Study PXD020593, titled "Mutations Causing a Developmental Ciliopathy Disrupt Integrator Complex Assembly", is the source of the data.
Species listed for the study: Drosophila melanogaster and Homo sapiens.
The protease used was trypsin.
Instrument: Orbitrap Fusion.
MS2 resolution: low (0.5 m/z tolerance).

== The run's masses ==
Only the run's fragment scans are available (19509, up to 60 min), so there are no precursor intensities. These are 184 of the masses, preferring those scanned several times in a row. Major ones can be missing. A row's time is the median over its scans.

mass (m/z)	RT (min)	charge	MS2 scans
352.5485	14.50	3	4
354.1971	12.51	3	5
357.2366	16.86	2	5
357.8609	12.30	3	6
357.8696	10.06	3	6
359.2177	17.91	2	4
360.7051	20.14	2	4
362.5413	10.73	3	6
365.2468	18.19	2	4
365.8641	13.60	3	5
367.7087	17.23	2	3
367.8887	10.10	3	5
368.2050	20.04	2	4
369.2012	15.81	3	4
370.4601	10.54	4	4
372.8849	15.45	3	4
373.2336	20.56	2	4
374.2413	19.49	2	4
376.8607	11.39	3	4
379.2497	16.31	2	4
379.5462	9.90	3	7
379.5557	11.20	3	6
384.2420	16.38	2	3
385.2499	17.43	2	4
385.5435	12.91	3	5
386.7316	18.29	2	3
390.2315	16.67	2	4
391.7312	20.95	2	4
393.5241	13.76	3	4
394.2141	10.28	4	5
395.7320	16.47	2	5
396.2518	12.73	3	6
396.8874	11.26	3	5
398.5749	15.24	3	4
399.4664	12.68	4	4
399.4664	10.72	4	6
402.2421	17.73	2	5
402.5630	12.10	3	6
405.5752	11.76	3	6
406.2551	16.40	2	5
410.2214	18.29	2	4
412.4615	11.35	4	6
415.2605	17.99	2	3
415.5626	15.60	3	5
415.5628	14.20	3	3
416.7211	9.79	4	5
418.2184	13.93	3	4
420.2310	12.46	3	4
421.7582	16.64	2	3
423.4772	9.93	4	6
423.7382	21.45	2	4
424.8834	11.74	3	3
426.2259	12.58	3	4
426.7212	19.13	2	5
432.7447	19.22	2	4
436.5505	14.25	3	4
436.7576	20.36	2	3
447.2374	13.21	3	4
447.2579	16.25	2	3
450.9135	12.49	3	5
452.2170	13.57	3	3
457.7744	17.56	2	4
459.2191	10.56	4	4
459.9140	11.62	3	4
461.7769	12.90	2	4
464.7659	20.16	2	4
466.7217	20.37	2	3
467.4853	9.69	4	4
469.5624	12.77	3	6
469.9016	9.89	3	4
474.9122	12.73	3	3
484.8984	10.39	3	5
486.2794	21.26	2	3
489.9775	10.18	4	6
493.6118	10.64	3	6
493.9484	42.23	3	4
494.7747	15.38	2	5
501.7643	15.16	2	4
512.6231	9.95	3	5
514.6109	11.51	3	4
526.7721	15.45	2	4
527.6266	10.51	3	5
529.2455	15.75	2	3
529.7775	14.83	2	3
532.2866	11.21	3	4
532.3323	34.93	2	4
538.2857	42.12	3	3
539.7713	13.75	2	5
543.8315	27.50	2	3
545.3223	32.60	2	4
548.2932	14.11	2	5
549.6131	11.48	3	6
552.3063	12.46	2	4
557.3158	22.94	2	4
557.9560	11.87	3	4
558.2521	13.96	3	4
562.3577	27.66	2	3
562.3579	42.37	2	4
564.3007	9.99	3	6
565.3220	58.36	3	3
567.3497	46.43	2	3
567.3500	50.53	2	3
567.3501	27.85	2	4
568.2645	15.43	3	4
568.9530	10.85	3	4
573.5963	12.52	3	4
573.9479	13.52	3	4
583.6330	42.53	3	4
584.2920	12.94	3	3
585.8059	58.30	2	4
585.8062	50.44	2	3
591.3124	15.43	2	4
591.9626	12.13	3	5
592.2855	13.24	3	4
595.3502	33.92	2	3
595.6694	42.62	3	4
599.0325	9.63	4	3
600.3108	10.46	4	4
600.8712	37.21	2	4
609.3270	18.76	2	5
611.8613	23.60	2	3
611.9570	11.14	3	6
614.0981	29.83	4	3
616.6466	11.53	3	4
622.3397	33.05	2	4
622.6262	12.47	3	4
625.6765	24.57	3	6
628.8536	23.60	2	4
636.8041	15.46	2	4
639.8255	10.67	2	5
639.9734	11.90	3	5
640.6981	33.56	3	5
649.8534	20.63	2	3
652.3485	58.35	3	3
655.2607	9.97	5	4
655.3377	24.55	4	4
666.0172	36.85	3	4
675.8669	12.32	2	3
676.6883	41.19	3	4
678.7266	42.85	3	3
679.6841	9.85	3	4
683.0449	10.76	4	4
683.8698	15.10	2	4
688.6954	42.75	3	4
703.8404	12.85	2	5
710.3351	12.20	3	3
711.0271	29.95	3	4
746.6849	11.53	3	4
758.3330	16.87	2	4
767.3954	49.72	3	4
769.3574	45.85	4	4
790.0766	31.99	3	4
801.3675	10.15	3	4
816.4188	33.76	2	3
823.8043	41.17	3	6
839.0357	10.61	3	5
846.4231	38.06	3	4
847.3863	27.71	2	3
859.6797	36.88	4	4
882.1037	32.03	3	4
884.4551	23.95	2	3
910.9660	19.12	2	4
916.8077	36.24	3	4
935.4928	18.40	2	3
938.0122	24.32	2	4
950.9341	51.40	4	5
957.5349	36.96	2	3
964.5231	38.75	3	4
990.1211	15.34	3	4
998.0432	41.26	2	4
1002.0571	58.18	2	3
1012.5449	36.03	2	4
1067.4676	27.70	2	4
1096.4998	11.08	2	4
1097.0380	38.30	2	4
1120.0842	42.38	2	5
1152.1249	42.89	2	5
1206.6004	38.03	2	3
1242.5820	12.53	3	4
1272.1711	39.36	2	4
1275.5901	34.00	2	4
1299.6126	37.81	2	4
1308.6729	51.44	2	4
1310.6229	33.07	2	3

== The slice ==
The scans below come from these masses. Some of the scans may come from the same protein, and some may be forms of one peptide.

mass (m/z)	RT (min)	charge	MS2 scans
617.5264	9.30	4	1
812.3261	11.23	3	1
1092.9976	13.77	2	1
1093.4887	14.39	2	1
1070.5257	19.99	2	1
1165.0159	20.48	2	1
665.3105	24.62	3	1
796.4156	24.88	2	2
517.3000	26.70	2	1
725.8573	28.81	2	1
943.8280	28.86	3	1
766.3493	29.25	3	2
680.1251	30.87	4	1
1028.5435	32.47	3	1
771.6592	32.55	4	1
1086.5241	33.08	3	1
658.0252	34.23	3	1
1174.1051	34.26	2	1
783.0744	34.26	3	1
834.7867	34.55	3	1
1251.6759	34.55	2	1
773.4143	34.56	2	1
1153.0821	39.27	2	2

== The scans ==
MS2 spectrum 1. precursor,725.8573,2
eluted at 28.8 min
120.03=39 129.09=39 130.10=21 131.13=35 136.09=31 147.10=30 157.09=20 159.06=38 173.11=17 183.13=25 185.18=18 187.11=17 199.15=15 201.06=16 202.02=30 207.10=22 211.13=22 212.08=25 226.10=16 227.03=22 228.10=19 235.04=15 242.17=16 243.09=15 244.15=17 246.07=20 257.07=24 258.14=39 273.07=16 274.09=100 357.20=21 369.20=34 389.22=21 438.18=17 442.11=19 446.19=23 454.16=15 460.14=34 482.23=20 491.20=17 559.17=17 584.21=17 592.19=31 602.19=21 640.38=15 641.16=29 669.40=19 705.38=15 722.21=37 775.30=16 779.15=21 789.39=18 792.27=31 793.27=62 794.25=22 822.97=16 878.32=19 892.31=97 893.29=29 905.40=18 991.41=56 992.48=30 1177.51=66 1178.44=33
Assignment: LC[+57.0215]WVVASDMLEK
Match probability: 0.99
Protein: Chromatin assembly factor 1, p180 subunit (Caf1-180, Q9W3D1, Drosophila melanogaster)
Labelled peaks: 147.10 y1, 389.22 y3, 722.21 y6, 793.27 y7, 892.31 y8, 991.41 y9, 1177.51 y10, 669.40 y11 2+, 274.09 b2, 460.14 b3, 559.17 b4, 129.09 y1-H2O, 775.30 y7-H2O, 442.11 b3-H2O, 246.07 a2, 159.06 immonium W, 794.25 y7 iso1, 893.29 y8 iso1, 992.48 y9 iso1, 1178.44 y10 iso1

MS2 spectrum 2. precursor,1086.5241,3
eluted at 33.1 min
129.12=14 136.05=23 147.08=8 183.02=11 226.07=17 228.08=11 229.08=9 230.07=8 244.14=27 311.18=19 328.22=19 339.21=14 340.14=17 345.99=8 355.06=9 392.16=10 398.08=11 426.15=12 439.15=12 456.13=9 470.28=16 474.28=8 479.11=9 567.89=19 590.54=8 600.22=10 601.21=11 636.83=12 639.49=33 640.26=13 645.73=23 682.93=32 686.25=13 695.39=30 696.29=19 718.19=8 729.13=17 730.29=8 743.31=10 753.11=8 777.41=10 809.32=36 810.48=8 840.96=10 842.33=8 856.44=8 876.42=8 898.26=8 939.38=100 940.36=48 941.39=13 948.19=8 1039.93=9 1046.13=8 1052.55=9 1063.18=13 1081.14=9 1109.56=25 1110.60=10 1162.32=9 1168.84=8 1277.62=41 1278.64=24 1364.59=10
Assignment: TKDEEDDDDVQVIDYLSPAGLPIEVEQPK
Match probability: 0.99
Protein: Chromatin assembly factor 1, p180 subunit (Caf1-180, Q9W3D1, Drosophila melanogaster)
Labelled peaks: 147.08 y1, 244.14 y2, 600.22 y5, 729.13 y6, 842.33 y7, 939.38 y8, 470.28 y8 2+, 1052.55 y9, 1109.56 y10, 1277.62 y12, 639.49 y12 2+, 1364.59 y13, 682.93 y13 2+, 718.19 b6, 948.19 b8, 1063.18 b9, 1162.32 b10, 645.73 b11 2+, 695.39 b12 2+, 809.32 b14 2+, 226.07 y2-H2O, 355.06 y3-NH3, 456.13 b4-H2O, 1046.13 b9-NH3, 136.05 immonium Y, 730.29 y6 iso1, 940.36 y8 iso1, 1110.60 y10 iso1, 1278.64 y12 iso1

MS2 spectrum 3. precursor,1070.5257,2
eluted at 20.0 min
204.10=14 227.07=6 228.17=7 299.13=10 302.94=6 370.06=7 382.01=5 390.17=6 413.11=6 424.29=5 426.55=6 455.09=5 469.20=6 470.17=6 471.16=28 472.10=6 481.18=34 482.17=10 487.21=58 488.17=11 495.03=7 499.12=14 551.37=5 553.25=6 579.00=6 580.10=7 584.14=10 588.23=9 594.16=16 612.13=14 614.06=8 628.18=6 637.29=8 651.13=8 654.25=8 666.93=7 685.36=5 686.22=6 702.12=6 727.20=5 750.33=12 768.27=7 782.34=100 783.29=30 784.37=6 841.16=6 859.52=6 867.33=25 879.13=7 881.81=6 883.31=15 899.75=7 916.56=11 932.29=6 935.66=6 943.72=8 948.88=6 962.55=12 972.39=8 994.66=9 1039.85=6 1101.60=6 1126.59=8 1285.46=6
Assignment: GGGGGGGVIGVSC[+57.0215]GGQTPPTPSVGK
Match probability: 0.99
Protein: Eukaryotic translation initiation factor 4 gamma 2 (dNAT1, Q5KTT4, Drosophila melanogaster)
Labelled peaks: 204.10 y2, 390.17 y4, 487.21 y5, 588.23 y6, 685.36 y7, 782.34 y8, 883.31 y9, 1285.46 y13, 499.12 b8, 612.13 b9, 768.27 b11, 469.20 y5-H2O, 382.01 b7-H2O, 481.18 b8-H2O, 594.16 b9-H2O, 750.33 b11-H2O, 471.16 a8, 584.14 a9, 482.17 b8-H2O iso1, 488.17 y5 iso1, 783.29 y8 iso1

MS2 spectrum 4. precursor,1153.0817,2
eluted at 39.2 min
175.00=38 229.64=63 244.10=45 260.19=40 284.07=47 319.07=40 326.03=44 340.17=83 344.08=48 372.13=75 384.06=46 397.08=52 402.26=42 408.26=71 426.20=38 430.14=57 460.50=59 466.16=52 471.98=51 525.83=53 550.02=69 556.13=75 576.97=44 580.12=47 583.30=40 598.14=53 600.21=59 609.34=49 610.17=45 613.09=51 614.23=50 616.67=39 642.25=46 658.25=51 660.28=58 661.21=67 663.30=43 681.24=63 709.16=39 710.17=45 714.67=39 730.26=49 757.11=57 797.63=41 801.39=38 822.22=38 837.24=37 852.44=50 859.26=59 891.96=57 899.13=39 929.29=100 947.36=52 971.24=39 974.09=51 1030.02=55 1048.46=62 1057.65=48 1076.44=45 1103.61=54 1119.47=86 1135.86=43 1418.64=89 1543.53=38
Assignment: ASADPFANIADLATGLNLNFNR
Match probability: 0.99
Protein: Cyclin-G-associated kinase (aux, Q9VMY8, Drosophila melanogaster)
Labelled peaks: 175.00 y1, 550.02 y4, 663.30 y5, 947.36 y8, 1048.46 y9, 1119.47 y10, 1418.64 y13, 660.28 b7

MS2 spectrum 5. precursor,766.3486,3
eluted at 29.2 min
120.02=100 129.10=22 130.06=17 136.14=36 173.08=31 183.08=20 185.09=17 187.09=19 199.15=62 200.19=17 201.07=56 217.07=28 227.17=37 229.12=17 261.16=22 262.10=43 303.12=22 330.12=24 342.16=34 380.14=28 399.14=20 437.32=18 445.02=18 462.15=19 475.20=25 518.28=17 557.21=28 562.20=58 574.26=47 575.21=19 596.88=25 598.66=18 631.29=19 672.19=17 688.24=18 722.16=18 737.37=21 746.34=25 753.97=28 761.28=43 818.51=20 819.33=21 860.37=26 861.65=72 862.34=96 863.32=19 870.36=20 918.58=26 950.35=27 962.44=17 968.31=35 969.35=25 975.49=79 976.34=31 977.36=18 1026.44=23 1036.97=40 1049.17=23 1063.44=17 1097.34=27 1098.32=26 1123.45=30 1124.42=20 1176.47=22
Assignment: EAFNISEYFVEGSSFDGDRK
Match probability: 0.99
Protein: Serine-arginine repetitive matrix 2/3/4, isoform K (Srrm234, A0A9F2H0X7, Drosophila melanogaster)
Labelled peaks: 303.12 y2, 475.20 y4, 968.31 y9, 1097.34 y10, 598.66 y11 2+, 672.19 y12 2+, 753.97 y13 2+, 818.51 y14 2+, 862.34 y15 2+, 918.58 y16 2+, 975.49 y17 2+, 1049.17 y18 2+, 201.07 b2, 462.15 b4, 950.35 y9-H2O, 330.12 b3-H2O, 445.02 b4-NH3, 557.21 b5-H2O, 173.08 a2, 737.37 y6 or b13 2+, 120.02 immonium F, 136.14 immonium Y, 969.35 y9 iso1

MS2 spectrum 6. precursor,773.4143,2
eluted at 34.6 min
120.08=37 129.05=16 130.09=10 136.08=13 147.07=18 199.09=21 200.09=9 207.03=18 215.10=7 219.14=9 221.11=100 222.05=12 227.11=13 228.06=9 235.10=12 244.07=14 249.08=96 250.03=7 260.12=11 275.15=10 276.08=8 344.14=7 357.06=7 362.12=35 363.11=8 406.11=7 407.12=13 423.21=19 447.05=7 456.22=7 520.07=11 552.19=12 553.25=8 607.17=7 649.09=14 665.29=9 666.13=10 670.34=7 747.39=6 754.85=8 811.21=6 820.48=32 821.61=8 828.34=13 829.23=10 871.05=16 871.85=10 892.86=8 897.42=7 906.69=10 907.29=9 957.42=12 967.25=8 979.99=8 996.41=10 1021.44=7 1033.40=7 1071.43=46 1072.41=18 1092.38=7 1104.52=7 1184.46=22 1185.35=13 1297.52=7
Assignment: TFLINEYLEYLK
Match probability: 0.99
Protein: Chromatin assembly factor 1, p180 subunit (Caf1-180, Q9W3D1, Drosophila melanogaster)
Labelled peaks: 147.07 y1, 260.12 y2, 423.21 y3, 552.19 y4, 665.29 y5, 828.34 y6, 957.42 y7, 1071.43 y8, 1184.46 y9, 1297.52 y10, 249.08 b2, 362.12 b3, 129.05 y1-H2O, 344.14 b3-H2O, 221.11 a2, 120.08 immonium F, 136.08 immonium Y, 363.11 b3 iso1, 1072.41 y8 iso1, 1185.35 y9 iso1

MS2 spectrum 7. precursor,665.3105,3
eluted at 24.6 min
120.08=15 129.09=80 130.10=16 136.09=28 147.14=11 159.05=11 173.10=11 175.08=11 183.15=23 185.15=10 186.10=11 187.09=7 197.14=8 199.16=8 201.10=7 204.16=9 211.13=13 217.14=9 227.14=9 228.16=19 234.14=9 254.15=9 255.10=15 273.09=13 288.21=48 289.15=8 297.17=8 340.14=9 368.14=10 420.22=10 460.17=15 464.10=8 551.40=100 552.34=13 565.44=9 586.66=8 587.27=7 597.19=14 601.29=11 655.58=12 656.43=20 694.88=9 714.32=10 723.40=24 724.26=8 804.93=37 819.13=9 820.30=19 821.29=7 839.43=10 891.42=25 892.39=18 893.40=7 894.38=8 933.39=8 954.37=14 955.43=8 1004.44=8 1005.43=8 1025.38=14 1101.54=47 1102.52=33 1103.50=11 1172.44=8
Assignment: GGASIYGSEFADELHGDLR
Match probability: 0.98
Protein: Peptidyl-prolyl cis-trans isomerase (Cypl, Q9W0Q2, Drosophila melanogaster)
Labelled peaks: 175.08 y1, 288.21 y2, 460.17 y4, 597.19 y5, 839.43 y7, 420.22 y7 2+, 954.37 y8, 1025.38 y9, 1172.44 y10, 586.66 y10 2+, 694.88 y12 2+, 723.40 y13 2+, 804.93 y14 2+, 186.10 b3, 273.09 b4, 714.32 y13-H2O 2+, 255.10 b4-H2O, 368.14 b5-H2O, 120.08 immonium F, 136.09 immonium Y, 955.43 y8 iso1

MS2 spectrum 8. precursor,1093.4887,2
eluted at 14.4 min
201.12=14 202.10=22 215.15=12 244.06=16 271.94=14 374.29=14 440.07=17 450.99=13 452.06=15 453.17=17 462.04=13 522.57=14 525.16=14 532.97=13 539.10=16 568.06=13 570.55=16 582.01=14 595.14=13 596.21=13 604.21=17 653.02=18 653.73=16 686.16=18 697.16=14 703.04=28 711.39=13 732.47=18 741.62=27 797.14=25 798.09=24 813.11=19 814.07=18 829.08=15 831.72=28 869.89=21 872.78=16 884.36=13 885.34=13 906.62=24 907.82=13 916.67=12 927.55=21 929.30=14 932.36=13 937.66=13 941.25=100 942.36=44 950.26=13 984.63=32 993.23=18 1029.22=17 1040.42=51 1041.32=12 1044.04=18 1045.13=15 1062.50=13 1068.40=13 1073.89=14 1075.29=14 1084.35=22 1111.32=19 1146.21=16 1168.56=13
Assignment: SIN[+0.9840]SNSVGGGGSGAVGSGSGGSNYR
Match probability: 0.50
Next best: SINSN[+0.9840]SVGGGGSGAVGSGSGGSNYR (prob. 0.45)
Localization is not certain.
Protein: Eukaryotic translation initiation factor 4 gamma 2 (dNAT1, Q5KTT4, Drosophila melanogaster)
Labelled peaks (top candidate): 452.06 y3, 539.10 y4, 653.02 y6, 797.14 y8, 884.36 y9, 941.25 y10, 1040.42 y11, 1111.32 y12, 1168.56 y13, 993.23 y23 2+, 201.12 b2, 604.21 b6, 703.04 b7, 1075.29 b13, 1146.21 b14, 686.16 b7-NH3, 1084.35 precursor-H2O 2+, 942.36 y10 iso1, 1041.32 y11 iso1

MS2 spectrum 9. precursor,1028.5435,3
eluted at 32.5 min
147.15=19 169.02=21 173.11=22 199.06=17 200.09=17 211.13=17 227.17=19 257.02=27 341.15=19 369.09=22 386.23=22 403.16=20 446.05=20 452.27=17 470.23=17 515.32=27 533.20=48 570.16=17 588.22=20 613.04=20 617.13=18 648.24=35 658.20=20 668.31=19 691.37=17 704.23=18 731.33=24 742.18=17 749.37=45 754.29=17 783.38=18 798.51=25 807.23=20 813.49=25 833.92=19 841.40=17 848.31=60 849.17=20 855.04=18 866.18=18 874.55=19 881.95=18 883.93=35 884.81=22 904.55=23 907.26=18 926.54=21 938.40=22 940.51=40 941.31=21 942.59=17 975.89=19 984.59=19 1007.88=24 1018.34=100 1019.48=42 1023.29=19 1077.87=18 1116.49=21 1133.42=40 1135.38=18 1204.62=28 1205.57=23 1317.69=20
Assignment: IMEKDPAKEGSEPLVAALADSSLVDAIVSK
Match probability: 0.90
Protein: Serine-arginine repetitive matrix 2/3/4, isoform K (Srrm234, A0A9F2H0X7, Drosophila melanogaster)
Labelled peaks: 147.15 y1, 446.05 y4, 731.33 y7, 1018.34 y10, 1133.42 y11, 1204.62 y12, 1317.69 y13, 617.13 b5, 658.20 b12 2+, 848.31 b16 2+, 883.93 b17 2+, 940.51 b18 2+, 975.89 b19 2+, 1116.49 y11-NH3, 1019.48 y10 iso1, 1205.57 y12 iso1

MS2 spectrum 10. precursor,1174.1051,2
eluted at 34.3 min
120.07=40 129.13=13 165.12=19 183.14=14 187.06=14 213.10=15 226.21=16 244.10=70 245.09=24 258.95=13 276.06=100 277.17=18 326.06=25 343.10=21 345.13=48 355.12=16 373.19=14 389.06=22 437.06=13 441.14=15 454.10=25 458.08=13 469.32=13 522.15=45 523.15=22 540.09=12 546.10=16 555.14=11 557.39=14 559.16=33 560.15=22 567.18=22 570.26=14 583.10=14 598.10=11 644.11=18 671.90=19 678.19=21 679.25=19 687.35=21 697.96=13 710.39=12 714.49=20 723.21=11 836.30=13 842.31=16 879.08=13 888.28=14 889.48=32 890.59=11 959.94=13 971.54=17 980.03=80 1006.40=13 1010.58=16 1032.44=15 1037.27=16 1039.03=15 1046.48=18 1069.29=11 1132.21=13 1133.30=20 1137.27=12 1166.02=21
Assignment: FQLPDLQLQNQWNYTLTPK
Match probability: 0.99
Protein: Chromatin assembly factor 1, p180 subunit (Caf1-180, Q9W3D1, Drosophila melanogaster)
Labelled peaks: 244.10 y2, 345.13 y3, 559.16 y5, 836.30 y7, 980.03 y16 2+, 276.06 b2, 389.06 b3, 714.49 b6, 842.31 b7, 129.13 y1-H2O, 441.14 y4-NH3, 258.95 b2-NH3, 469.32 b4-NH3, 583.10 b5-H2O, 458.08 y4 or a4

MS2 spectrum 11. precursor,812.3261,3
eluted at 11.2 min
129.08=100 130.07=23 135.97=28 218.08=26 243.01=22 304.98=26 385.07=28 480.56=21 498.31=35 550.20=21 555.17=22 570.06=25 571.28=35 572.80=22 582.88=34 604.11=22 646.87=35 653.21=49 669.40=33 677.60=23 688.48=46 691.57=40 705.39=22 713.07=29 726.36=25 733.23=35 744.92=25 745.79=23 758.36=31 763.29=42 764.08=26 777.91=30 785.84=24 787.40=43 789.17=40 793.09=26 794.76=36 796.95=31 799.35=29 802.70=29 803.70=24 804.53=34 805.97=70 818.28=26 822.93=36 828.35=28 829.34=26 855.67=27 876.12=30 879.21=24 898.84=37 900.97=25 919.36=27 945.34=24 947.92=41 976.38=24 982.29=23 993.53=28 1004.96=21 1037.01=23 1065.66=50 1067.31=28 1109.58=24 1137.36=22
Assignment: C[+57.0215]GSGSNNTSYLEHEQSSC[+57.0215]DSSK as its M+1 isotope
Match probability: 0.99
Protein: Chromatin assembly factor 1, p180 subunit (Caf1-180, Q9W3D1, Drosophila melanogaster)
Labelled peaks: 582.88 y10 2+, 993.53 y17 2+, 1037.01 y18 2+, 691.57 y18 3+, 1065.66 y19 2+, 1137.36 y21 2+, 218.08 b2, 304.98 b3, 571.28 b11 2+, 129.08 y1-H2O, 805.97 precursor-H2O 3+, 135.97 immonium Y

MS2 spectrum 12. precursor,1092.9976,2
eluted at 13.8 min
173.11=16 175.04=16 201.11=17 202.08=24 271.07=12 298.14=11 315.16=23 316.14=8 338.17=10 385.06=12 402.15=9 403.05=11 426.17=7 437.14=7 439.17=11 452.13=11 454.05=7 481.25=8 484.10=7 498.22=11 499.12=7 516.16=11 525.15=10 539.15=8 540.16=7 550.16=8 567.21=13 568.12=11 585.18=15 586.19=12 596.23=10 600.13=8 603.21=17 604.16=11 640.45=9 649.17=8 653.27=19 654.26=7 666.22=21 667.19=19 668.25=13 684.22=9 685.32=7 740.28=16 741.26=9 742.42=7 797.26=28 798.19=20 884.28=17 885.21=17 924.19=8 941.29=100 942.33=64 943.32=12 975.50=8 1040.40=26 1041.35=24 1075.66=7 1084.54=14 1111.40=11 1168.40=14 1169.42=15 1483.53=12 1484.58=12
Assignment: SINSNSVGGGGSGAVGSGSGGSNYR
Match probability: 0.99
Protein: Eukaryotic translation initiation factor 4 gamma 2 (dNAT1, Q5KTT4, Drosophila melanogaster)
Labelled peaks: 175.04 y1, 338.17 y2, 452.13 y3, 539.15 y4, 596.23 y5, 653.27 y6, 740.28 y7, 797.26 y8, 884.28 y9, 941.29 y10, 1040.40 y11, 1111.40 y12, 1168.40 y13, 1483.53 y18, 201.11 b2, 315.16 b3, 402.15 b4, 516.16 b5, 603.21 b6, 298.14 b3-NH3, 385.06 b4-NH3, 498.22 b5-H2O, 585.18 b6-H2O, 684.22 b7-H2O, 173.11 a2, 654.26 y6 iso1, 942.33 y10 iso1, 1484.58 y18 iso1

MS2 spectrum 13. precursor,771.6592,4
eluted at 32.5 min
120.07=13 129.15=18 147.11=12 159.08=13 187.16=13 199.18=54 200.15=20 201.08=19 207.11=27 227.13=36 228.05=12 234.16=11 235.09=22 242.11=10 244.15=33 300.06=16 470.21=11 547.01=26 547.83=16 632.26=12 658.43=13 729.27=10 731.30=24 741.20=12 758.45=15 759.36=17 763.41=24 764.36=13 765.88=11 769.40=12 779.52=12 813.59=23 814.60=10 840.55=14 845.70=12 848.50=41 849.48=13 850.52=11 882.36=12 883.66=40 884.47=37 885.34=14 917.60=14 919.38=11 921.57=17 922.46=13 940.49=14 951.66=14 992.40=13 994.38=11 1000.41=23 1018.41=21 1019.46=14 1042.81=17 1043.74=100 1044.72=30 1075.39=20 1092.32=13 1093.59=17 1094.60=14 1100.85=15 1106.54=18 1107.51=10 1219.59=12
The same neutral mass as scan 9, in a different charge state and at about the same time. The peaks in common include scan 9's b12 2+, b16 2+, b17 2+, y1, y7 and y10.
Assignment: IMEKDPAKEGSEPLVAALADSSLVDAIVSK
Match probability: 0.90
Protein: Serine-arginine repetitive matrix 2/3/4, isoform K (Srrm234, A0A9F2H0X7, Drosophila melanogaster)
Labelled peaks: 147.11 y1, 234.16 y2, 632.26 y6, 731.30 y7, 1018.41 y10, 658.43 b12 2+, 763.41 b14 2+, 848.50 b16 2+, 883.66 b17 2+, 1000.41 y10-H2O, 227.13 b2-H2O, 940.49 b18 2+ or y19-H2O 2+, 1019.46 y10 iso1

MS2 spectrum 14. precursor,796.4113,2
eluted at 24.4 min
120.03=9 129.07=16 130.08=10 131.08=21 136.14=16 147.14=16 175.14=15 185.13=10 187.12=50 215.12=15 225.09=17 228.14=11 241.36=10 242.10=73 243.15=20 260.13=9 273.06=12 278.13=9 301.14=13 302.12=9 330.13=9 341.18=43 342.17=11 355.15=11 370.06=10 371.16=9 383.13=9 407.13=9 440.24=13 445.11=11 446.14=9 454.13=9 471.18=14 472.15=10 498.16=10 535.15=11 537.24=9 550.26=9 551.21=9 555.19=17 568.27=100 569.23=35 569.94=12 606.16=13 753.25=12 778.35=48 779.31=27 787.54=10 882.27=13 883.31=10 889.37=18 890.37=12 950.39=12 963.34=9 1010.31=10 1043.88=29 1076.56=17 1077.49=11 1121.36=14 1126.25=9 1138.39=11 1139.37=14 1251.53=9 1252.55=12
Assignment: LQVLQQEFAQEMK
Match probability: 0.99
Protein: Chromatin assembly factor 1, p180 subunit (Caf1-180, Q9W3D1, Drosophila melanogaster)
Labelled peaks: 147.14 y1, 278.13 y2, 407.13 y3, 535.15 y4, 606.16 y5, 753.25 y6, 882.27 y7, 1010.31 y8, 1138.39 y9, 569.94 y9 2+, 1251.53 y10, 242.10 b2, 341.18 b3, 454.13 b4, 129.07 y1-H2O, 260.13 y2-H2O, 225.09 b2-NH3, 787.54 precursor-H2O 2+, 120.03 immonium F

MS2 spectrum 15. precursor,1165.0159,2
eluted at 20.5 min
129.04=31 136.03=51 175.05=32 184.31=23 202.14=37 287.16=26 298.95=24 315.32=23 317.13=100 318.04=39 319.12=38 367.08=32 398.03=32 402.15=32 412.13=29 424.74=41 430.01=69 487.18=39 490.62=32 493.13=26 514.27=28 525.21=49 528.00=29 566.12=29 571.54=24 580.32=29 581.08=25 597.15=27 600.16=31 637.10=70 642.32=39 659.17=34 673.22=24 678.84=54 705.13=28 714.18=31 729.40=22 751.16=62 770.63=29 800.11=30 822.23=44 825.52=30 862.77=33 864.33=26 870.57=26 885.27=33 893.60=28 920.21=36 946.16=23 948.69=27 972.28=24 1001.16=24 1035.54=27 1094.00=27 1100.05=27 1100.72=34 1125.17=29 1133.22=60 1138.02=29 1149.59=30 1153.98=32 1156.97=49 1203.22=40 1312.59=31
Assignment: NSDILGQGLGGNSDSYNGSSSSGR
Match probability: 0.99
Protein: Eukaryotic translation initiation factor 4 gamma 2 (dNAT1, Q5KTT4, Drosophila melanogaster)
Labelled peaks: 175.05 y1, 493.13 y5, 580.32 y6, 637.10 y7, 751.16 y8, 1001.16 y10, 1203.22 y12, 659.17 y13 2+, 202.14 b2, 317.13 b3, 430.01 b4, 600.16 b6, 298.95 b3-H2O, 412.13 b4-H2O, 525.21 b5-H2O, 136.03 immonium Y

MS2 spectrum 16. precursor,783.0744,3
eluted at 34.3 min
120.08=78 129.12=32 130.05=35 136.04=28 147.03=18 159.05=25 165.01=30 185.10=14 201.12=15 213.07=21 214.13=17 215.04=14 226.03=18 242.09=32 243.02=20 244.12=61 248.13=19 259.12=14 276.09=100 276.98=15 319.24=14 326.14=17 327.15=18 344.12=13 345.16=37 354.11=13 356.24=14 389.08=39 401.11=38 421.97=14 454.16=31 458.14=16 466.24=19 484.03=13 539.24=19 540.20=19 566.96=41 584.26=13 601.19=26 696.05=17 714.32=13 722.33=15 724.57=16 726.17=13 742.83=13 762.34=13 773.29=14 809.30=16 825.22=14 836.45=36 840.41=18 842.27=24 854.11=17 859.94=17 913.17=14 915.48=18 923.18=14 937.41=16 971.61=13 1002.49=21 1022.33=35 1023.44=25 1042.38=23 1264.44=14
The same neutral mass as scan 10, at another charge and at about the same time. Recurring here: that scan's b2, b3, b6, b7, y2, y3 and y7.
Assignment: FQLPDLQLQNQWNYTLTPK
Match probability: 0.99
Protein: Chromatin assembly factor 1, p180 subunit (Caf1-180, Q9W3D1, Drosophila melanogaster)
Labelled peaks: 147.03 y1, 244.12 y2, 345.16 y3, 458.14 y4, 722.33 y6, 836.45 y7, 1022.33 y8, 1264.44 y10, 276.09 b2, 389.08 b3, 601.19 b5, 714.32 b6, 842.27 b7, 129.12 y1-H2O, 130.05 y1-NH3, 226.03 y2-H2O, 327.15 y3-H2O, 566.96 y9-H2O 2+, 259.12 b2-NH3, 584.26 b5-NH3, 937.41 b8-H2O, 248.13 a2, 120.08 immonium F, 136.04 immonium Y, 159.05 immonium W, 1023.44 y8 iso1

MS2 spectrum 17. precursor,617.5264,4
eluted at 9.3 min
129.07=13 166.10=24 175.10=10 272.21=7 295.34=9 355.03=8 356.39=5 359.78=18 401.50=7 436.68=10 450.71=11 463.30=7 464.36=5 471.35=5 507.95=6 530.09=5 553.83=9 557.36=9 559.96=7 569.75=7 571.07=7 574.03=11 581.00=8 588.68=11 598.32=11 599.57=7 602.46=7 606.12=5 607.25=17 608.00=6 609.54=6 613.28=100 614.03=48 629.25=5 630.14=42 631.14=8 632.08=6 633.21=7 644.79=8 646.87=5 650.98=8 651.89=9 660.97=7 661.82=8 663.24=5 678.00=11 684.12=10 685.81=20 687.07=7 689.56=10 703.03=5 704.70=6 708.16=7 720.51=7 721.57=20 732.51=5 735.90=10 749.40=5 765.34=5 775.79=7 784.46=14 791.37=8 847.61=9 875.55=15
Assignment: RDENDNRPPPENEADEEERR
Match probability: 0.99
Protein: Eukaryotic translation initiation factor 4 gamma 2 (dNAT1, Q5KTT4, Drosophila melanogaster)
Labelled peaks: 175.10 y1, 166.10 y2 2+, 295.34 y4 2+, 359.78 y5 2+, 735.90 y12 2+, 784.46 y13 2+, 272.21 b2, 630.14 b5, 450.71 b7 2+, 660.97 b11 2+, 875.55 b15 2+, 129.07 a1, 651.89 y16 3+ or b11-H2O 2+, 631.14 b5 iso1

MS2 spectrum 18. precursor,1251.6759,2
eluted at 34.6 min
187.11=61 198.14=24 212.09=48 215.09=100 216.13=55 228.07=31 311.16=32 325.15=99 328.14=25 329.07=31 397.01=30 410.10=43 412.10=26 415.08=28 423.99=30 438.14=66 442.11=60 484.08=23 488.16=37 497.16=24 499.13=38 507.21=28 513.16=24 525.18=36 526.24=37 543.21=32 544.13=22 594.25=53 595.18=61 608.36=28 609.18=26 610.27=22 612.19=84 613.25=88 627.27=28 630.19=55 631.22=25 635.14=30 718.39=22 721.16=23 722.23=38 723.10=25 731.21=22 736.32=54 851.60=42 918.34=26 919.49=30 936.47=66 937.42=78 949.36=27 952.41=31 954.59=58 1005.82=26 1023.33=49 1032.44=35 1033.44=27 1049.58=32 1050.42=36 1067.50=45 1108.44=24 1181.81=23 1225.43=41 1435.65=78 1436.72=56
Assignment: TLLNTSPNLLPITTATDTFNNLK
Match probability: 0.99
Protein: Eukaryotic translation initiation factor 4 gamma 2 (dNAT1, Q5KTT4, Drosophila melanogaster)
Labelled peaks: 488.16 y4, 635.14 y5, 736.32 y6, 952.41 y8, 1023.33 y9, 1225.43 y11, 1435.65 y13, 215.09 b2, 328.14 b3, 442.11 b4, 543.21 b5, 630.19 b6, 954.59 b9, 1067.50 b10, 423.99 b4-H2O, 525.18 b5-H2O, 526.24 b5-NH3, 612.19 b6-H2O, 936.47 b9-H2O, 1049.58 b10-H2O, 1050.42 b10-NH3, 187.11 a2, 613.25 y11 2+ or b6-NH3, 718.39 y13 2+ or y6-H2O, 937.42 b9-NH3 or y17 2+, 631.22 b6 iso1, 1436.72 y13 iso1

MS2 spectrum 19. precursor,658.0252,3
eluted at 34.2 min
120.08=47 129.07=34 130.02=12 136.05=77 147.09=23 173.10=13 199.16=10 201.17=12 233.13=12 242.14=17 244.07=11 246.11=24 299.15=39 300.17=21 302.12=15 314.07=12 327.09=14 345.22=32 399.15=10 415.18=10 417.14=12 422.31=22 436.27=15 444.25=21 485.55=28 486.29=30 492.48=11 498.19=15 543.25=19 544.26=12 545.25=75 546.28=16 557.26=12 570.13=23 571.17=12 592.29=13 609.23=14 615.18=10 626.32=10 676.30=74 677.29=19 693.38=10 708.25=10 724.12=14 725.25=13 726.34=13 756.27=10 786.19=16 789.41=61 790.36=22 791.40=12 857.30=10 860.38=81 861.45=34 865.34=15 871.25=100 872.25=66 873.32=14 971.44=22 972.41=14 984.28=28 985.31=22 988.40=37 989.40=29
Assignment: YYKDPGFIQALMTVVVK
Match probability: 0.99
Protein: Eukaryotic translation initiation factor 4 gamma 2 (dNAT1, Q5KTT4, Drosophila melanogaster)
Labelled peaks: 147.09 y1, 246.11 y2, 345.22 y3, 173.10 y3 2+, 444.25 y4, 545.25 y5, 676.30 y6, 789.41 y7, 860.38 y8, 988.40 y9, 570.13 b4, 871.25 b7, 436.27 b7 2+, 984.28 b8, 592.29 b10 2+, 129.07 y1-H2O, 971.44 y9-NH3, 299.15 a2, 327.09 b2 or y3-H2O, 120.08 immonium F, 136.05 immonium Y, 546.28 y5 iso1, 571.17 b4 iso1, 677.29 y6 iso1, 790.36 y7 iso1, 861.45 y8 iso1, 872.25 b7 iso1, 972.41 y9-NH3 iso1, 985.31 b8 iso1, 989.40 y9 iso1

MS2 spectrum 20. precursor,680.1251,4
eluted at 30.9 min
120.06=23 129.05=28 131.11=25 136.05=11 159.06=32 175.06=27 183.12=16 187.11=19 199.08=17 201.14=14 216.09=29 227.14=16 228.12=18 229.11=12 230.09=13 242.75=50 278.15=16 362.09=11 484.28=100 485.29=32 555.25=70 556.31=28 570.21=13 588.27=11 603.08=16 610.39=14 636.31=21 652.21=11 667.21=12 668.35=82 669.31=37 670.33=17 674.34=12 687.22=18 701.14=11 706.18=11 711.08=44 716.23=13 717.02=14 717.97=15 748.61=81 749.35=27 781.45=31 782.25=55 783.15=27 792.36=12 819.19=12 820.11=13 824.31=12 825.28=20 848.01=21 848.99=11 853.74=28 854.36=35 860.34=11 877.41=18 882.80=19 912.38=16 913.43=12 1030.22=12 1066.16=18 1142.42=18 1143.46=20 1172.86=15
Assignment: ASSQTLAFRPFQIKDDMLLAPIVR
Match probability: 0.99
Protein: Chromatin assembly factor 1, p180 subunit (Caf1-180, Q9W3D1, Drosophila melanogaster)
Labelled peaks: 175.06 y1, 484.28 y4, 242.75 y4 2+, 555.25 y5, 278.15 y5 2+, 668.35 y6, 781.45 y7, 912.38 y8, 1142.42 y10, 1030.22 y17 2+, 711.08 y18 3+, 748.61 y19 3+, 1172.86 y20 2+, 782.25 y20 3+, 159.06 b2, 588.27 b6, 228.12 b3-H2O, 570.21 b6-H2O, 131.11 a2, 120.06 immonium F, 485.29 y4 iso1, 556.31 y5 iso1, 669.31 y6 iso1, 913.43 y8 iso1

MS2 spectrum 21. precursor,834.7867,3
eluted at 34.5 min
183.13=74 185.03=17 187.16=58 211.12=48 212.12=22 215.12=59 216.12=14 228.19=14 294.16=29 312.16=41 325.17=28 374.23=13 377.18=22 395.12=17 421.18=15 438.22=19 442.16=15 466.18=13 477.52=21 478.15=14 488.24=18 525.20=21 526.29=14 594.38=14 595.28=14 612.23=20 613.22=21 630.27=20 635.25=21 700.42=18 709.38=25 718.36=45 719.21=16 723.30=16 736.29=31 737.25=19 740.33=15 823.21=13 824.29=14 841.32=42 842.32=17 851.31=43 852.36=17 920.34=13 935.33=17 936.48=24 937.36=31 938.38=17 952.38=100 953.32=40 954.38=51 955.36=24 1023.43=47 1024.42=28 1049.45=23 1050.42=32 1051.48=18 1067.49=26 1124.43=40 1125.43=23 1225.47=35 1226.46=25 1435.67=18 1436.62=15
Same neutral mass as scan 18, at another charge and at about the same time. Recurring here: scan 18's b10, y4, y5, y6, y8, y9, y11 and y13.
Assignment: TLLNTSPNLLPITTATDTFNNLK
Match probability: 0.99
Protein: Eukaryotic translation initiation factor 4 gamma 2 (dNAT1, Q5KTT4, Drosophila melanogaster)
Labelled peaks: 374.23 y3, 488.24 y4, 635.25 y5, 736.29 y6, 851.31 y7, 952.38 y8, 1023.43 y9, 1124.43 y10, 1225.47 y11, 1435.67 y13, 718.36 y13 2+, 215.12 b2, 442.16 b4, 630.27 b6, 841.32 b8, 954.38 b9, 1067.49 b10, 740.33 b14 2+, 935.33 y8-NH3, 525.20 b5-H2O, 612.23 b6-H2O, 824.29 b8-NH3, 1049.45 b10-H2O, 187.16 a2, 613.22 y11 2+ or b6-NH3, 709.38 y13-H2O 2+ or b7-H2O, 937.36 y17 2+ or b9-NH3, 737.25 y6 iso1, 842.32 b8 iso1, 852.36 y7 iso1, 953.32 y8 iso1, 955.36 b9 iso1, 1024.42 y9 iso1, 1125.43 y10 iso1, 1226.46 y11 iso1, 1436.62 y13 iso1

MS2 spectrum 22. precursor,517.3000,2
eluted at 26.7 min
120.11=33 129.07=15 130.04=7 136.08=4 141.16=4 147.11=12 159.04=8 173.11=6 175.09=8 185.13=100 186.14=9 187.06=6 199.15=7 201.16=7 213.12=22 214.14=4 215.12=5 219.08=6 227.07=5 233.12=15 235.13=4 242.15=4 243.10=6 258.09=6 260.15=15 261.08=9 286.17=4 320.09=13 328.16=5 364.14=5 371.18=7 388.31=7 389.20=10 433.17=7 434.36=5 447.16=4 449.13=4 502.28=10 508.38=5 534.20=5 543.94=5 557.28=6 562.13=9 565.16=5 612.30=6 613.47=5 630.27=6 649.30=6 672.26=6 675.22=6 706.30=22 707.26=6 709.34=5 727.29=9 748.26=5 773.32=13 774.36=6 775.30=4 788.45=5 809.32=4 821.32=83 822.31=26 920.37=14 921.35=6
Assignment: LVDGFLELK
Match probability: 0.99
Protein: Eukaryotic translation initiation factor 4 gamma 2 (dNAT1, Q5KTT4, Drosophila melanogaster)
Labelled peaks: 147.11 y1, 260.15 y2, 389.20 y3, 502.28 y4, 649.30 y5, 706.30 y6, 821.32 y7, 920.37 y8, 213.12 b2, 328.16 b3, 129.07 y1-H2O, 242.15 y2-H2O, 371.18 y3-H2O, 185.13 a2, 120.11 immonium F, 707.26 y6 iso1, 822.31 y7 iso1, 921.35 y8 iso1

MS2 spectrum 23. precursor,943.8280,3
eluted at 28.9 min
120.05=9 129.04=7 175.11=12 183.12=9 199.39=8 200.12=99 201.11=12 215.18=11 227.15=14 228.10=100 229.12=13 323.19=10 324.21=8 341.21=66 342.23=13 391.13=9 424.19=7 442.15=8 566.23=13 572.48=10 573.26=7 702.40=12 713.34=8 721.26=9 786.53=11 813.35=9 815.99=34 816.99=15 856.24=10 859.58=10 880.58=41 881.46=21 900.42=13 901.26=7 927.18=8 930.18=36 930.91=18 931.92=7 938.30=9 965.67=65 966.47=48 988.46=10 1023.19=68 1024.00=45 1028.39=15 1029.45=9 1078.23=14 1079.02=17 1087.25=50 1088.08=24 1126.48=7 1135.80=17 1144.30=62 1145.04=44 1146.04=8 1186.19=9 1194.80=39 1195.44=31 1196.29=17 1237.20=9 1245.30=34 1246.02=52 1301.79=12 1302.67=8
Assignment: NLITTNQDAVENLQMRPAANSLLFR
Match probability: 0.99
Protein: Eukaryotic translation initiation factor 4 gamma 2 (dNAT1, Q5KTT4, Drosophila melanogaster)
Labelled peaks: 175.11 y1, 988.46 y9, 702.40 y12 2+, 815.99 y14 2+, 880.58 y15 2+, 930.18 y16 2+, 965.67 y17 2+, 1023.19 y18 2+, 1087.25 y19 2+, 1144.30 y20 2+, 1194.80 y21 2+, 1245.30 y22 2+, 1301.79 y23 2+, 228.10 b2, 341.21 b3, 442.15 b4, 900.42 b8, 1126.48 y10-H2O, 1078.23 y19-H2O 2+, 323.19 b3-H2O, 424.19 b4-H2O, 200.12 a2, 120.05 immonium F, 901.26 b8 iso1

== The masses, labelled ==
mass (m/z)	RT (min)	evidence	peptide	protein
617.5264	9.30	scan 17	RDENDNRPPPENEADEEERR	dNAT1
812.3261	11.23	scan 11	C[+57.0215]GSGSNNTSYLEHEQSSC[+57.0215]DSSK as its M+1 isotope	Caf1-180
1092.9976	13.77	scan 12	SINSNSVGGGGSGAVGSGSGGSNYR	dNAT1
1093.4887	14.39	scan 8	SIN[+0.9840]SNSVGGGGSGAVGSGSGGSNYR (site uncertain)	dNAT1
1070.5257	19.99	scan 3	GGGGGGGVIGVSC[+57.0215]GGQTPPTPSVGK	dNAT1
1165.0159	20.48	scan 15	NSDILGQGLGGNSDSYNGSSSSGR	dNAT1
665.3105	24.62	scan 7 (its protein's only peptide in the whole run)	GGASIYGSEFADELHGDLR	Cypl (rests on one peptide)
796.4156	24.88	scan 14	LQVLQQEFAQEMK	Caf1-180
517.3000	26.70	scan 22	LVDGFLELK	dNAT1
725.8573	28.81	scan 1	LC[+57.0215]WVVASDMLEK	Caf1-180
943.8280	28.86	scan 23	NLITTNQDAVENLQMRPAANSLLFR	dNAT1
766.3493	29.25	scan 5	EAFNISEYFVEGSSFDGDRK	Srrm234
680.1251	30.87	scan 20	ASSQTLAFRPFQIKDDMLLAPIVR	Caf1-180
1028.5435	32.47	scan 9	IMEKDPAKEGSEPLVAALADSSLVDAIVSK	Srrm234
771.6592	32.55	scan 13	IMEKDPAKEGSEPLVAALADSSLVDAIVSK	Srrm234
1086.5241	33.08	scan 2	TKDEEDDDDVQVIDYLSPAGLPIEVEQPK	Caf1-180
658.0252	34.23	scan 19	YYKDPGFIQALMTVVVK	dNAT1
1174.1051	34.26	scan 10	FQLPDLQLQNQWNYTLTPK	Caf1-180
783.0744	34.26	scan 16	FQLPDLQLQNQWNYTLTPK	Caf1-180
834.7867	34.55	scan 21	TLLNTSPNLLPITTATDTFNNLK	dNAT1
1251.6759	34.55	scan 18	TLLNTSPNLLPITTATDTFNNLK	dNAT1
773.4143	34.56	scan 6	TFLINEYLEYLK	Caf1-180
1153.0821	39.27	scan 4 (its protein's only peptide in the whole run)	ASADPFANIADLATGLNLNFNR	aux (rests on one peptide)

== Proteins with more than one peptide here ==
- Scans 1, 2, 6, 10, 11, 14, 16 and 20: 7 peptides of Chromatin assembly factor 1, p180 subunit (Caf1-180, Q9W3D1, Drosophila melanogaster). These scans cover residues 620-665, 734-762, 879-891, 979-990 and 1046-1076 of its 1183 residues.
- Scans 3, 8, 12, 15, 17, 18, 19, 21, 22 and 23: 8 peptides of Eukaryotic translation initiation factor 4 gamma 2 (dNAT1, Q5KTT4, Drosophila melanogaster). These scans cover residues 124-171, 275-298, 327-351, 652-671, 954-978, 1186-1194 and 1386-1402 of its 1526 residues.
- Scans 5, 9 and 13: 2 peptides of Serine-arginine repetitive matrix 2/3/4, isoform K (Srrm234, A0A9F2H0X7, Drosophila melanogaster). These scans cover residues 134-153 and 911-940 of its 1121 residues.